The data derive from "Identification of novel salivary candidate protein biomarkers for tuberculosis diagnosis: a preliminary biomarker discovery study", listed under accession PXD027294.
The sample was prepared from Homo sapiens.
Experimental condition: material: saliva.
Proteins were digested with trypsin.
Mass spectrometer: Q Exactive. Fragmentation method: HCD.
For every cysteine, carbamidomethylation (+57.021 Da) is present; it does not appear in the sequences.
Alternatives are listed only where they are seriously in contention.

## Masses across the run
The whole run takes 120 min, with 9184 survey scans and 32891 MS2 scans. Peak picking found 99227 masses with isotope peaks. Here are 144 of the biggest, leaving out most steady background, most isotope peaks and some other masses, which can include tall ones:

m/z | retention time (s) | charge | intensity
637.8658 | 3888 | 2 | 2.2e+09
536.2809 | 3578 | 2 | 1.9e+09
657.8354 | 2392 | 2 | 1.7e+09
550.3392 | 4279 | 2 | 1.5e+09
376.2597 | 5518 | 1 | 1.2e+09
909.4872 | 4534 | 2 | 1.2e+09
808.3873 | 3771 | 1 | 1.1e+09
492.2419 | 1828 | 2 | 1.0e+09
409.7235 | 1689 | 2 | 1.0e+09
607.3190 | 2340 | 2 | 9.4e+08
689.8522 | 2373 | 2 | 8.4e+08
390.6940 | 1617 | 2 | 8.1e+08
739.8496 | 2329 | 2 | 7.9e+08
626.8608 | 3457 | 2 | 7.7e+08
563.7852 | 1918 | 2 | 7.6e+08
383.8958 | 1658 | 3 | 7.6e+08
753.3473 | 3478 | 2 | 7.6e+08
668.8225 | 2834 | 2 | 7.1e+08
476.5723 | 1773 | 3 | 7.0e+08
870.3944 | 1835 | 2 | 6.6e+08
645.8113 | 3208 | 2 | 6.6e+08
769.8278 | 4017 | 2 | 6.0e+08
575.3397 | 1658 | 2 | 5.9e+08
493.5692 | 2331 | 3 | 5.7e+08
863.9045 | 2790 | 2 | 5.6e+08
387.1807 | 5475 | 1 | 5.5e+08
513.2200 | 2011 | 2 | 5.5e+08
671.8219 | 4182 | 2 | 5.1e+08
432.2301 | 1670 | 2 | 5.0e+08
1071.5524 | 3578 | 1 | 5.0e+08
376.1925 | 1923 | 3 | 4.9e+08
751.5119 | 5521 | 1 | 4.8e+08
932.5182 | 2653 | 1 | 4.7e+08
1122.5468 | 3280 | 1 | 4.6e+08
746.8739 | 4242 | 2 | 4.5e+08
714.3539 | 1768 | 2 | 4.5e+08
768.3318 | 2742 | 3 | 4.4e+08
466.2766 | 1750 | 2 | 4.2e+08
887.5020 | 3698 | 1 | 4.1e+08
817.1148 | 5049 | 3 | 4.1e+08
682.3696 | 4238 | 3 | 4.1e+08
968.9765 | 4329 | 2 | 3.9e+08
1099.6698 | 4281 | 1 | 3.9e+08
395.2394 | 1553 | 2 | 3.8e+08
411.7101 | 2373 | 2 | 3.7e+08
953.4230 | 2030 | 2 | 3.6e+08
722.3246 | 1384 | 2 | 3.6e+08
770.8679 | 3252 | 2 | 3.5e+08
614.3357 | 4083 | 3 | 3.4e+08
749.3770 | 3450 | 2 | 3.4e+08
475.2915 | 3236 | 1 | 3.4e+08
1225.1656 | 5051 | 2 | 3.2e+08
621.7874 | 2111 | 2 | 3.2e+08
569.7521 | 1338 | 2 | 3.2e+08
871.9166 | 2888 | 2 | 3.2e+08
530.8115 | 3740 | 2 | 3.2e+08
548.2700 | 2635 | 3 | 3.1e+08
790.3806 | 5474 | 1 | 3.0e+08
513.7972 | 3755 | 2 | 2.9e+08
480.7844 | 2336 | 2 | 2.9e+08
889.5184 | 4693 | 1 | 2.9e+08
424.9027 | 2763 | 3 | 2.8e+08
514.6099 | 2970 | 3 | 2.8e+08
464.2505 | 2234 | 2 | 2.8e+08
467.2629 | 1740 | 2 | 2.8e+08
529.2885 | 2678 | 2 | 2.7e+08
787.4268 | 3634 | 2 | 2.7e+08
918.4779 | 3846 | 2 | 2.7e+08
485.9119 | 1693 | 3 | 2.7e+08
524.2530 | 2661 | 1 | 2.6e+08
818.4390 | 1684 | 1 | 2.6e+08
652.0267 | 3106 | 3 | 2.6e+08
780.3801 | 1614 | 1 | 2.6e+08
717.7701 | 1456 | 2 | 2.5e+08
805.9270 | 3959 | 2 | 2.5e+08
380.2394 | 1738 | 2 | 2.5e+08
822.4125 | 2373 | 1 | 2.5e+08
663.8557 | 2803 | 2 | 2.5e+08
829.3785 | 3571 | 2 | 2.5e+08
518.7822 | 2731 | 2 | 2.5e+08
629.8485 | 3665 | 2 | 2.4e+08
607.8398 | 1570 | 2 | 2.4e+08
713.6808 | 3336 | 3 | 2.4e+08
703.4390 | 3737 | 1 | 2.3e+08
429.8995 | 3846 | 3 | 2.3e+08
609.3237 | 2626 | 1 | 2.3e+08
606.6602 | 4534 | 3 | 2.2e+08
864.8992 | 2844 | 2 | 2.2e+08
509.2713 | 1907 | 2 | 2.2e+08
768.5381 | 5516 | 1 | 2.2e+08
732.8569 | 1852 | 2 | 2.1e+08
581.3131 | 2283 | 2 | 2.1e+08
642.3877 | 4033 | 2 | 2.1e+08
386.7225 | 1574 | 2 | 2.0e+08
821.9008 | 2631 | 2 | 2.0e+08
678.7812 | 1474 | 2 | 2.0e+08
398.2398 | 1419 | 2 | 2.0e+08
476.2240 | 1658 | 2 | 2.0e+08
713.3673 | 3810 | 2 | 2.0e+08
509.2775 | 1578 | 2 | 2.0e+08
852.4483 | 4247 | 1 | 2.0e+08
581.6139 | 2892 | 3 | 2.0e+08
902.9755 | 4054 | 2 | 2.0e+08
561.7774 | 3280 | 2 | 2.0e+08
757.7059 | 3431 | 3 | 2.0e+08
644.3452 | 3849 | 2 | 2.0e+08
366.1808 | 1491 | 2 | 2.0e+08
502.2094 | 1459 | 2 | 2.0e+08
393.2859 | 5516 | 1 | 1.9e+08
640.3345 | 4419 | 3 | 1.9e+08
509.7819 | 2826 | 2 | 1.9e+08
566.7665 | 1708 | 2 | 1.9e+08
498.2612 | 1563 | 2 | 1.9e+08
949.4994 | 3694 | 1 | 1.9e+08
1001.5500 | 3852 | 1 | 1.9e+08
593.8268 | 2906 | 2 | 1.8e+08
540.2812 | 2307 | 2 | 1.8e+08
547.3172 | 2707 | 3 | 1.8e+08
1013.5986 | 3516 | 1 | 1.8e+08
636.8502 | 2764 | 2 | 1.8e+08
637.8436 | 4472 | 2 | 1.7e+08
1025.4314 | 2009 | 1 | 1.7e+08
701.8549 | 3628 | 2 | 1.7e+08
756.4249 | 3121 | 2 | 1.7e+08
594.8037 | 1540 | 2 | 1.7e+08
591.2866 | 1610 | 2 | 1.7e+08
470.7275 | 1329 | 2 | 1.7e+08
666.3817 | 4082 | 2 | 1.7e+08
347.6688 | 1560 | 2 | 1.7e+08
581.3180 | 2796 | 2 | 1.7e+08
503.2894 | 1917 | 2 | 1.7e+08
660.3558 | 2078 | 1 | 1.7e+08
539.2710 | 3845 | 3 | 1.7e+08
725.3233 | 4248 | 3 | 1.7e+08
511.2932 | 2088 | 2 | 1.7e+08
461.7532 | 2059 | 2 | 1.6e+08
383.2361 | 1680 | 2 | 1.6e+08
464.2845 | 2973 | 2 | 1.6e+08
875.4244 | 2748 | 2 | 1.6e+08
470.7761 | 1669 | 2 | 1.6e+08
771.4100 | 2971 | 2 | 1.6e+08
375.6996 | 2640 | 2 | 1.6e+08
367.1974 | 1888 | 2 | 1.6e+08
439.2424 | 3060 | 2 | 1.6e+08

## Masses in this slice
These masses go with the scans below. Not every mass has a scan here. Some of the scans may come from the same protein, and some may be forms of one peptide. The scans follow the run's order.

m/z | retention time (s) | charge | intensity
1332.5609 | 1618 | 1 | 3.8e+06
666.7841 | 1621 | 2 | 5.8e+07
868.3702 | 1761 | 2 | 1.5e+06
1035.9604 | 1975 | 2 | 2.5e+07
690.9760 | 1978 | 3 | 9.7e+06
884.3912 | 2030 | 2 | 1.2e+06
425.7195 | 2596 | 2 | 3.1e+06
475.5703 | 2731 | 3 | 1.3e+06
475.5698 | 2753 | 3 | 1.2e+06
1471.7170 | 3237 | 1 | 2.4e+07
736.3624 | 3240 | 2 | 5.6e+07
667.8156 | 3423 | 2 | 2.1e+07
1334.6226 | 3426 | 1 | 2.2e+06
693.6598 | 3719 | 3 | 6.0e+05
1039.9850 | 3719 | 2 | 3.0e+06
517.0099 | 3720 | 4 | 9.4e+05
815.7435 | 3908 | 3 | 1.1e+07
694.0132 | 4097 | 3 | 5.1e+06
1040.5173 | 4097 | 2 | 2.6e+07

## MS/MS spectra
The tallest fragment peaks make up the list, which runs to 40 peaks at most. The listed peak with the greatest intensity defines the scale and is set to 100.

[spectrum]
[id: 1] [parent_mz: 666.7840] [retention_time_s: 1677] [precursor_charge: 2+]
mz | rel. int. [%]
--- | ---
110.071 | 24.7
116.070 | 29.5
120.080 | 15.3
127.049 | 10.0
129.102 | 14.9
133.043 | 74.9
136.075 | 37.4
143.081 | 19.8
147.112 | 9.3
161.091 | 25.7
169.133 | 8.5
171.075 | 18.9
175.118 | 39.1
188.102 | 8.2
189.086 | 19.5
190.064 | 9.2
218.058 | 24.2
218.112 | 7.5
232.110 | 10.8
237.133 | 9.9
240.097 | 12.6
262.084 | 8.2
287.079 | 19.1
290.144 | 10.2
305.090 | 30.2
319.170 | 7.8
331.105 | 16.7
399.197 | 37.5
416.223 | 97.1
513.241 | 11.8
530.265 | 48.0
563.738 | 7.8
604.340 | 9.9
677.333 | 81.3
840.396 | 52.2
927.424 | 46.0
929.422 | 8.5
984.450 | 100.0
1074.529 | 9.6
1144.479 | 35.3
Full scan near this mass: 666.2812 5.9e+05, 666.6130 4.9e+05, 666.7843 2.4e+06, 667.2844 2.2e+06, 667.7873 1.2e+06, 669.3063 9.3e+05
Annotated peaks: 120.080 = immonium F | 133.043 = immonium C(cam) | 136.075 = immonium Y | 161.091 = a_2 | 171.075 = b_2-H2O | 175.118 = y_1 | 189.086 = b_2 | 190.064 = internal-CG-CO | 218.058 = internal-CG | 262.084 = internal-TC | 287.079 = internal-CGS-H2O | 305.090 = internal-CGS | 319.170 = y_3 | 331.105 = b_3-H2O | 399.197 = y_4-NH3 | 416.223 = y_4 | 513.241 = y_5-NH3 | 530.265 = y_5 | 563.738 = y_10-H2O²⁺ | 677.333 = y_6 | 840.396 = y_7 | 927.424 = y_8 | 984.450 = y_9 | 1144.479 = y_10
Peptide call: STCGSYFNPGSR
Match confidence: firm
Protein: Alpha-amylase 1A (AMY1A, P0DUB6) (or a close relative)

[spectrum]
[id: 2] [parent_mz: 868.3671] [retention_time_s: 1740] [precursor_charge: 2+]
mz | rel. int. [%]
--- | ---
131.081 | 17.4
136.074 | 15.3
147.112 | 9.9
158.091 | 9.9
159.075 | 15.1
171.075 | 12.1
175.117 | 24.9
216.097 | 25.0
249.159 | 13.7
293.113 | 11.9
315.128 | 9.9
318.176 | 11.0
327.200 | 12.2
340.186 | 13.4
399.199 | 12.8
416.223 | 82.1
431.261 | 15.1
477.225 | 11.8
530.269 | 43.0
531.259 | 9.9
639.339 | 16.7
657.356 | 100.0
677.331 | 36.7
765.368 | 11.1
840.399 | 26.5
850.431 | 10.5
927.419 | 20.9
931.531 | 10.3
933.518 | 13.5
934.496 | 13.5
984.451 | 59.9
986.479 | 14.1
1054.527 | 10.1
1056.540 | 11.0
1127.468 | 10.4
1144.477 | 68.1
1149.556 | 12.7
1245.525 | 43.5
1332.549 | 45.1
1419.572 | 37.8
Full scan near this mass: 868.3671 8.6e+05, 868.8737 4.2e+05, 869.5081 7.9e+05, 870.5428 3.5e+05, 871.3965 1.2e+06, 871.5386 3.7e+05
Relative to scan 1, the neutral mass is about 403.17 Da heavier. Recurring here: that scan's y_1, y_4, y_5, y_6, y_7, y_8, y_9 and y_10.
Annotated peaks: 131.081 = a_2 | 136.074 = immonium Y | 158.091 = y_1-NH3 | 159.075 = b_2 | 175.117 = y_1 | 216.097 = b_3 | 399.199 = y_4-NH3 | 416.223 = y_4 | 530.269 = y_5 | 677.331 = y_6 | 840.399 = y_7 | 927.419 = y_8 | 984.451 = y_9 | 1127.468 = y_10-NH3 | 1144.477 = y_10 | 1245.525 = y_11 | 1332.549 = y_12 | 1419.572 = y_13
Peptide call: SAGTSSTCGSYFNPGSR
Match confidence: firm
Protein: Alpha-amylase 1A (AMY1A, P0DUB6) (or a close relative)

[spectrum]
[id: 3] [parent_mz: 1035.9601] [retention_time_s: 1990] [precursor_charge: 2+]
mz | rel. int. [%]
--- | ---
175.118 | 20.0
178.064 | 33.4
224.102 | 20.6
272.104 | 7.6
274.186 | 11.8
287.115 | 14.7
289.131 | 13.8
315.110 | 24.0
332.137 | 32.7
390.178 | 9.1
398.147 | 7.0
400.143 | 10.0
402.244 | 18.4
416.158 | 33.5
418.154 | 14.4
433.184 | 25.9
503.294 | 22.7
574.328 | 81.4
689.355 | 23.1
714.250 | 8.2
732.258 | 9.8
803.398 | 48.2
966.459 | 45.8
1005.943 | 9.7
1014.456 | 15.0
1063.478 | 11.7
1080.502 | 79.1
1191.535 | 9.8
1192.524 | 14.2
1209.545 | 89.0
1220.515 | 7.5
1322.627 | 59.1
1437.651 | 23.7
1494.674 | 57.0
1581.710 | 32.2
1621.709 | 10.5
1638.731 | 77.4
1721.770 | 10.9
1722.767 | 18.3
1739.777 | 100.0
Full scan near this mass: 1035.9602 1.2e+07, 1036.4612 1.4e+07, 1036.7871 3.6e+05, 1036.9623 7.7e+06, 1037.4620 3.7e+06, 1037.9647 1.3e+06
Annotated peaks: 175.118 = y_1 | 274.186 = y_2 | 315.110 = b_2-NH3 | 332.137 = b_2 | 402.244 = y_3 | 416.158 = b_3-NH3 | 433.184 = b_3 | 503.294 = y_4 | 574.328 = y_5 | 689.355 = y_6 | 732.258 = b_7-NH3 | 803.398 = y_7 | 966.459 = y_8 | 1063.478 = y_9-NH3 | 1080.502 = y_9 | 1191.535 = y_10-H2O | 1192.524 = y_10-NH3 | 1209.545 = y_10 | 1322.627 = y_11 | 1437.651 = y_12 | 1494.674 = y_13 | 1581.710 = y_14 | 1621.709 = y_15-NH3 | 1638.731 = y_15 | 1721.770 = y_16-H2O | 1722.767 = y_16-H2O iso1 | 1739.777 = y_16
Peptide call: CK(carb)TGSGDIENYNDATQVR
Match confidence: good
Protein: Alpha-amylase 1A (AMY1A, P0DUB6) (or a close relative)

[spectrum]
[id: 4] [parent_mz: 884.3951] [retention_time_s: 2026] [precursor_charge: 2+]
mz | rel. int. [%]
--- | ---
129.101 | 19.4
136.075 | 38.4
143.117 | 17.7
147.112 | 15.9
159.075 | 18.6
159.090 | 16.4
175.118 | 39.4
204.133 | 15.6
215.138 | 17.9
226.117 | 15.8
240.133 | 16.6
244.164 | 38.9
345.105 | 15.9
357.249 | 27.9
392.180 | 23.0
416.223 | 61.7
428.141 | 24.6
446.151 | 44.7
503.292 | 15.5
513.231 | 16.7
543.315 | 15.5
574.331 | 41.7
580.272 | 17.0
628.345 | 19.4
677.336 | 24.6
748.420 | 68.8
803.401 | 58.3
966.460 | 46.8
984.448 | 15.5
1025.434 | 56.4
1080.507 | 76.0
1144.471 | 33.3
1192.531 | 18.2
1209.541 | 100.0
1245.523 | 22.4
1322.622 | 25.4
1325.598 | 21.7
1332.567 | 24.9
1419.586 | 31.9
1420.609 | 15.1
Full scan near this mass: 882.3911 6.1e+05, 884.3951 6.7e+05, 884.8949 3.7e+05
Against scan 3, the neutral mass is about 303.13 Da lighter. Shared peaks include scan 3's y_1, y_4, y_5, y_7, y_8, y_9, y_10 and y_11.
Annotated peaks: 136.075 = immonium Y | 159.075 = b_2 | 175.118 = y_1 | 345.105 = internal-GS(fo)GD | 428.141 = b_5-H2O | 446.151 = b_5 | 503.292 = y_4 | 574.331 = y_5 | 803.401 = y_7 | 966.460 = y_8 | 1080.507 = y_9 | 1192.531 = y_10-NH3 | 1209.541 = y_10 | 1322.622 = y_11 | 1420.609 = y_12-NH3
Peptide call: TGS(fo)GDIENYNDATQVR
Match confidence: fair
Other contenders: T(fo)GSGDIENYNDATQVR (speculative)
Protein: Alpha-amylase 1A (AMY1A, P0DUB6) (or a close relative), if the peptide is right

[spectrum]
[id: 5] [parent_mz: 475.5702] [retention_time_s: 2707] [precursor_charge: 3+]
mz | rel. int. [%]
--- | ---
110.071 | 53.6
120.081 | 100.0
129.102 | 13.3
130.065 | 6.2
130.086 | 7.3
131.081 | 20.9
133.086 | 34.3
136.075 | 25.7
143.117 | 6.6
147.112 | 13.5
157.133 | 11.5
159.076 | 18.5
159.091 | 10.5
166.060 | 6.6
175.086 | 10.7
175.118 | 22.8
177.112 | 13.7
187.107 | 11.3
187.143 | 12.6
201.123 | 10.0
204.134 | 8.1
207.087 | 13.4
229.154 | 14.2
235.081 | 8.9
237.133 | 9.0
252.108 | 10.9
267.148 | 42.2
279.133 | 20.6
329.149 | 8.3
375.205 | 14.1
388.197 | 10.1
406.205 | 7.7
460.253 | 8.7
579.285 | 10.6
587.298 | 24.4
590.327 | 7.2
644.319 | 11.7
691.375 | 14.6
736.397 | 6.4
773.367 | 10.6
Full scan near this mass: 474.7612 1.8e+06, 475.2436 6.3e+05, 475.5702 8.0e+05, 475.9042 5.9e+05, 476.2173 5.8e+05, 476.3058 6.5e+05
Annotated peaks: 110.071 = immonium H | 120.081 = immonium F | 159.091 = immonium W | 175.086 = b_3²⁺ | 175.118 = y_1 | 235.081 = b_2-NH3 | 252.108 = b_2 | 587.298 = y_8²⁺ | 644.319 = y_9²⁺ | 773.367 = y_5
Peptide call: HNPFRPWWER
Match confidence: firm
Protein: Alpha-amylase 1A (AMY1A, P0DUB6) (or a close relative)

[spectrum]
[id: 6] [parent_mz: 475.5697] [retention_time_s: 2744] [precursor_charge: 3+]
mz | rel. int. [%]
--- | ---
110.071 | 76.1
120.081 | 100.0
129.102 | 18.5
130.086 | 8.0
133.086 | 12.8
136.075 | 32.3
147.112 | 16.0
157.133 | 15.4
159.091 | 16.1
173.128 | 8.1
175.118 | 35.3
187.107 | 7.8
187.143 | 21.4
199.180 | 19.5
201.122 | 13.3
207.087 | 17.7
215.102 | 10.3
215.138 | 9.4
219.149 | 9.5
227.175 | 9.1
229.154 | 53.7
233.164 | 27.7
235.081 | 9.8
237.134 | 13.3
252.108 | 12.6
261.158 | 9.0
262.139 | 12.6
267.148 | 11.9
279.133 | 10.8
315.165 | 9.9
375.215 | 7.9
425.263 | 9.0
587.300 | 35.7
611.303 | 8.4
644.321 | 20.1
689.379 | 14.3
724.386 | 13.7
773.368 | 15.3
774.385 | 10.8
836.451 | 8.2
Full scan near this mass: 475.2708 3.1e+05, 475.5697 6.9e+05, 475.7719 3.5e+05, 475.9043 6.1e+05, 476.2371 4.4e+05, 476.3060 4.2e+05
Same precursor as scan 5. Recurring here: scan 5's b_2, y_1, y_5, y_8²⁺ and y_9²⁺.
Annotated peaks: 110.071 = immonium H | 120.081 = immonium F | 159.091 = immonium W | 175.118 = y_1 | 235.081 = b_2-NH3 | 252.108 = b_2 | 587.300 = y_8²⁺ | 644.321 = y_9²⁺ | 773.368 = y_5
Peptide call: HNPFRPWWER
Match confidence: fair
Protein: Alpha-amylase 1A (AMY1A, P0DUB6) (or a close relative), if the peptide is right

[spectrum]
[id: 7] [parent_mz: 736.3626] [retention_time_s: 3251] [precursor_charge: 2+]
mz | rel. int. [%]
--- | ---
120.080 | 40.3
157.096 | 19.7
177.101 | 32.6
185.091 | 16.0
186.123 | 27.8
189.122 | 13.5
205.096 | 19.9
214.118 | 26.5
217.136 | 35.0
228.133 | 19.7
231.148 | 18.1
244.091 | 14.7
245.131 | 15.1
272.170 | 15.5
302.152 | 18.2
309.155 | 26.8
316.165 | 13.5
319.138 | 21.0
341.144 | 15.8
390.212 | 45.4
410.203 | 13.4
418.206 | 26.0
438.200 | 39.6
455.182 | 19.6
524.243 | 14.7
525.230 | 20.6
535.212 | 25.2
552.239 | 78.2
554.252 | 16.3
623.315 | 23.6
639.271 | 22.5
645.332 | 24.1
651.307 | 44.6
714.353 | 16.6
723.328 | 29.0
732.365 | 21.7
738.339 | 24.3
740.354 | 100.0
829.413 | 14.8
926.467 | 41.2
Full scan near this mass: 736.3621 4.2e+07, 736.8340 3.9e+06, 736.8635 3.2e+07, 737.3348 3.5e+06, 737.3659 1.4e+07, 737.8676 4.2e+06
Annotated peaks: 120.080 = immonium F | 177.101 = a_2 | 189.122 = y_2 | 205.096 = b_2 | 214.118 = internal-GGV | 309.155 = internal-PPN | 319.138 = b_4 | 341.144 = internal-PNE | 390.212 = a_5 | 418.206 = b_5 | 438.200 = internal-PPNE | 552.239 = internal-PPNEN | 554.252 = internal-PNENV | 645.332 = b_7 | 651.307 = internal-PPNENV | 714.353 = b_8-H2O | 723.328 = y_7-NH3 | 732.365 = b_8 | 740.354 = y_7 | 829.413 = b_9 | 926.467 = b_10
Peptide call: GFGGVQVSPPNENVA
Match confidence: firm
Protein: Alpha-amylase 1A (AMY1A, P0DUB6) (or a close relative)

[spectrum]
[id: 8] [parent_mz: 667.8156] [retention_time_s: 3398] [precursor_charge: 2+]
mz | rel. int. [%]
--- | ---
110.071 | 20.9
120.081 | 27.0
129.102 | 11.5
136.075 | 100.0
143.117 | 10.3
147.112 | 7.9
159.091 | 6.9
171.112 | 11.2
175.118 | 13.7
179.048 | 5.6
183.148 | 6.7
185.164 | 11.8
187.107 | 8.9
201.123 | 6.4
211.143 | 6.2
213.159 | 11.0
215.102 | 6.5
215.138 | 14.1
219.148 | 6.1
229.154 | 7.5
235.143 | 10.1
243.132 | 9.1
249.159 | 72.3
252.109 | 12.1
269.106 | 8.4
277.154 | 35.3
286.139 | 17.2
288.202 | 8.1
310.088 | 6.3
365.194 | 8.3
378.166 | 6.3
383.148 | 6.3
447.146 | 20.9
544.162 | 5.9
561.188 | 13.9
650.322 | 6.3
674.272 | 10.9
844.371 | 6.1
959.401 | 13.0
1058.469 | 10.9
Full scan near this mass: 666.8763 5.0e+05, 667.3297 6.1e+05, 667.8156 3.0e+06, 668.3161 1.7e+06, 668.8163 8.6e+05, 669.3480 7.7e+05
Annotated peaks: 110.071 = immonium H | 136.075 = immonium Y | 143.117 = internal-AV-CO | 171.112 = internal-AV | 179.048 = y_1 | 185.164 = internal-VI-CO | 187.107 = internal-VD-CO | 213.159 = internal-VI | 215.102 = internal-VD | 249.159 = a_2 | 252.109 = internal-NH | 269.106 = internal-HM | 277.154 = b_2 | 286.139 = internal-VDA | 310.088 = y_2 | 365.194 = internal-INH | 378.166 = internal-YVD | 383.148 = internal-NHM | 447.146 = y_3 | 544.162 = y_4-NH3 | 561.188 = y_4 | 674.272 = y_5 | 844.371 = y_7 | 959.401 = y_8 | 1058.469 = y_9
Peptide call: IYVDAVINHMC
Match confidence: firm
Protein: Alpha-amylase 1A (AMY1A, P0DUB6) (or a close relative)

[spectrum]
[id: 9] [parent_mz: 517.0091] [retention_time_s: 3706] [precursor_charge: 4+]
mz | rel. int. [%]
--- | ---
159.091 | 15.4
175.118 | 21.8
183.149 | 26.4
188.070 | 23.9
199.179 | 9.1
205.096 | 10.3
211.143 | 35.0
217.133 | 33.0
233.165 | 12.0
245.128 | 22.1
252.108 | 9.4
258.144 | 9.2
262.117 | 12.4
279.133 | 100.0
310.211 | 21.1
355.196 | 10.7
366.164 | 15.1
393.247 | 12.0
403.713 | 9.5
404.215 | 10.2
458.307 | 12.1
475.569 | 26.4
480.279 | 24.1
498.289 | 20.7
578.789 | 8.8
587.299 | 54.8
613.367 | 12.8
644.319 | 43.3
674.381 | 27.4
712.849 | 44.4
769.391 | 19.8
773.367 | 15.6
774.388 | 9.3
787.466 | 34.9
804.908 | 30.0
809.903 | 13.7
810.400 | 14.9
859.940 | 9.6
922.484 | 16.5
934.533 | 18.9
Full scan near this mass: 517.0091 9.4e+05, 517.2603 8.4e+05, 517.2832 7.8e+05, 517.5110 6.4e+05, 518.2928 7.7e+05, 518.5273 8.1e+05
Compared with scan 5, this peptide measures about 640.32 Da heavier. Shared peaks include that scan's y_1, y_5, y_8²⁺ and y_9²⁺.
Annotated peaks: 159.091 = immonium W | 175.118 = y_1 | 475.569 = y_10³⁺ | 578.789 = y_8-NH3²⁺ | 587.299 = y_8²⁺ | 644.319 = y_9²⁺ | 712.849 = y_10²⁺ | 769.391 = y_11²⁺ | 773.367 = y_5 | 804.908 = y_12²⁺
Peptide call: NENVAIHNPFRPWWER
Match confidence: good
Protein: Alpha-amylase 1A (AMY1A, P0DUB6) (or a close relative)

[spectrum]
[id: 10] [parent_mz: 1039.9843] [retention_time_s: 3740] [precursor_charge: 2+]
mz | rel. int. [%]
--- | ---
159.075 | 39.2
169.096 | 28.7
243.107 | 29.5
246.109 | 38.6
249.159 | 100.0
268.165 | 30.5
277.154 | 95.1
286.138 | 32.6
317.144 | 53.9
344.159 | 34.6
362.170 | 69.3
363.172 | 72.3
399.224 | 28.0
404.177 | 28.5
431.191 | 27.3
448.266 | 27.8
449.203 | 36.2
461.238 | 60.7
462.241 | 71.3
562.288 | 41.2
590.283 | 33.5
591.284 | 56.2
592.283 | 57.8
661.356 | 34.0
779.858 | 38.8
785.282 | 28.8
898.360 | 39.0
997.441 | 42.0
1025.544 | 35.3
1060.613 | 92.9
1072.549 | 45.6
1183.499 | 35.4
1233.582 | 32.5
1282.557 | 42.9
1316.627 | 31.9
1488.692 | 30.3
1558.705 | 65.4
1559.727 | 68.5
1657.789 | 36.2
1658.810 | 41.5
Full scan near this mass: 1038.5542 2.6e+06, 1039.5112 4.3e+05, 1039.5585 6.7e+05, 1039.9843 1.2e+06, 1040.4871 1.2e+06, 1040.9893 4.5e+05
Annotated peaks: 243.107 = internal-GNA | 246.109 = y_3-H2O | 249.159 = a_2 | 277.154 = b_2 | 286.138 = internal-VDA | 317.144 = y_4-H2O | 399.224 = internal-DAVI | 404.177 = y_5-H2O | 449.203 = internal-YVDA | 562.288 = b_5 | 592.283 = y_7 | 661.356 = b_6 | 779.858 = b_14²⁺ | 1025.544 = b_9 | 1316.627 = b_11 | 1558.705 = b_14 | 1657.789 = b_15
Peptide call: IYVDAVINHMCGNAVSAGTS
Match confidence: good
Protein: Alpha-amylase 1A (AMY1A, P0DUB6) (or a close relative)

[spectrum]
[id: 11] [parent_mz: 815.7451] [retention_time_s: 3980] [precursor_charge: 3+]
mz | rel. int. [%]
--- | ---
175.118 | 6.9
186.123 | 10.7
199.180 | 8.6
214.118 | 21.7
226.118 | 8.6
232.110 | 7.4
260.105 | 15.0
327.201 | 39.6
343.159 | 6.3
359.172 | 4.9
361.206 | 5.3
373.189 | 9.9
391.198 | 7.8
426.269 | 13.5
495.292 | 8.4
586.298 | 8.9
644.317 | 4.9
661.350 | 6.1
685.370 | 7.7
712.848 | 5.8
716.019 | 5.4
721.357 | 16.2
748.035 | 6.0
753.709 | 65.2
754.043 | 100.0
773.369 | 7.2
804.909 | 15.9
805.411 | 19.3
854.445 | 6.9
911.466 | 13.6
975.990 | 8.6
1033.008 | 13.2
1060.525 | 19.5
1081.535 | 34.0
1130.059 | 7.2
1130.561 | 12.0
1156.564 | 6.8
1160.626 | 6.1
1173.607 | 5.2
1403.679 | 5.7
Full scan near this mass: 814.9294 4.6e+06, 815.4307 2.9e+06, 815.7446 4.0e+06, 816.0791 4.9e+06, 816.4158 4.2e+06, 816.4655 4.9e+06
Against scan 9, this peptide measures about 380.21 Da heavier. The peaks in common include scan 9's y_1, y_5, y_9²⁺, y_10²⁺ and y_12²⁺.
Annotated peaks: 175.118 = y_1 | 343.159 = internal-ENV | 359.172 = internal-NPF | 644.317 = y_9²⁺ | 712.848 = y_10²⁺ | 721.357 = y_17³⁺ | 753.709 = y_18³⁺ | 754.043 = y_18³⁺ iso1 | 773.369 = y_5 | 804.909 = y_12²⁺ | 805.411 = y_12²⁺ iso1 | 854.445 = y_13²⁺ | 911.466 = y_14²⁺ | 975.990 = y_15²⁺ | 1033.008 = y_16²⁺ | 1081.535 = y_17²⁺ | 1130.059 = y_18²⁺ | 1130.561 = y_18²⁺ iso1 | 1156.564 = y_8-NH3
Peptide call: VSPPNENVAIHNPFRPWWER
Match confidence: firm
Protein: Alpha-amylase 1A (AMY1A, P0DUB6) (or a close relative)

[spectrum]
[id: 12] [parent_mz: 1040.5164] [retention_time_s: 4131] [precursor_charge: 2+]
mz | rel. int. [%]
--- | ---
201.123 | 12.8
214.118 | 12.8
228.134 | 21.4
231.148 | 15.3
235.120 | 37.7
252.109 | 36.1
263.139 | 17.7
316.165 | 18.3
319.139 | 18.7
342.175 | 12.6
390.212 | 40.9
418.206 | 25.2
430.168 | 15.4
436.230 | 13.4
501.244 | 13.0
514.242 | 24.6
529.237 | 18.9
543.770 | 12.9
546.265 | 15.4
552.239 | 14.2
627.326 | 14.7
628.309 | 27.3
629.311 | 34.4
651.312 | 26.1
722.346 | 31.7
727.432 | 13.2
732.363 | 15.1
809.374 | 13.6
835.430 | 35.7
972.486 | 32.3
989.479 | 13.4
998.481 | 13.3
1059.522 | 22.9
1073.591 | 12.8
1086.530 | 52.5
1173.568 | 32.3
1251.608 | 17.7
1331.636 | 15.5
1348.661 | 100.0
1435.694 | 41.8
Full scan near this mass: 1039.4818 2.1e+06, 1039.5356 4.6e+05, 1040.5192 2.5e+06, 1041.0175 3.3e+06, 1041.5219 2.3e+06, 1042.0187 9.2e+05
Against scan 7, the neutral mass is about 608.31 Da heavier. Shared peaks include that scan's b_4, b_5 and b_8. Shifted by that mass: that scan's y_7 to 1348.661 (y_12 here).
Annotated peaks: 214.118 = internal-GGV | 263.139 = y_2 | 319.139 = b_4 | 342.175 = internal-GGVQ | 390.212 = a_5 | 418.206 = b_5 | 436.230 = internal-AIHN | 514.242 = y_4 | 529.237 = b_6-NH3 | 546.265 = b_6 | 552.239 = internal-PPNEN | 627.326 = y_5 | 628.309 = b_7-NH3 | 651.312 = internal-PPNENV | 732.363 = b_8 | 1251.608 = y_11 | 1331.636 = y_12-NH3 | 1348.661 = y_12 | 1435.694 = y_13
Peptide call: GFGGVQVSPPNENVAIHNPF
Match confidence: good
Protein: Alpha-amylase 1A (AMY1A, P0DUB6) (or a close relative)

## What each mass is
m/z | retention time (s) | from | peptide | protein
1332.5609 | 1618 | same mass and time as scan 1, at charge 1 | STCGSYFNPGSR | AMY1A (or a close relative)
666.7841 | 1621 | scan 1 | STCGSYFNPGSR | AMY1A (or a close relative)
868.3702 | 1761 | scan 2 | SAGTSSTCGSYFNPGSR | AMY1A (or a close relative)
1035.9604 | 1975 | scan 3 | CK(carb)TGSGDIENYNDATQVR | AMY1A (or a close relative)
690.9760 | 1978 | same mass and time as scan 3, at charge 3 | CK(carb)TGSGDIENYNDATQVR | AMY1A (or a close relative)
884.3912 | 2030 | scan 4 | TGS(fo)GDIENYNDATQVR (uncertain) | AMY1A (or a close relative), if the peptide is right
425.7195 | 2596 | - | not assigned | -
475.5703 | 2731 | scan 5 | HNPFRPWWER | AMY1A (or a close relative)
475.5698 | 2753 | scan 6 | HNPFRPWWER (uncertain) | AMY1A (or a close relative), if the peptide is right
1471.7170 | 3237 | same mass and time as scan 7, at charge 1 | GFGGVQVSPPNENVA | AMY1A (or a close relative)
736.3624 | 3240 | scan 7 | GFGGVQVSPPNENVA | AMY1A (or a close relative)
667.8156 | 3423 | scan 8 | IYVDAVINHMC | AMY1A (or a close relative)
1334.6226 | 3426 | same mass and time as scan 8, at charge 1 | IYVDAVINHMC | AMY1A (or a close relative)
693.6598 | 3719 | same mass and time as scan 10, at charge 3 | IYVDAVINHMCGNAVSAGTS | AMY1A (or a close relative)
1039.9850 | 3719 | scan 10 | IYVDAVINHMCGNAVSAGTS | AMY1A (or a close relative)
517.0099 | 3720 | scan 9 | NENVAIHNPFRPWWER | AMY1A (or a close relative)
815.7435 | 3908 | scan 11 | VSPPNENVAIHNPFRPWWER | AMY1A (or a close relative)
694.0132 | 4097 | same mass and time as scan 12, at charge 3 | GFGGVQVSPPNENVAIHNPF | AMY1A (or a close relative)
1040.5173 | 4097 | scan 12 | GFGGVQVSPPNENVAIHNPF | AMY1A (or a close relative)

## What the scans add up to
- Scans 1, 2, 3, 5, 7, 8, 9, 10, 11 and 12: 10 peptides of Alpha-amylase 1A (AMY1A, P0DUB6). These scans cover residues 51-76, 108-139 and 156-173 of its 511 residues. Each could also come from a close relative. Scans 4 and 6 may belong here too.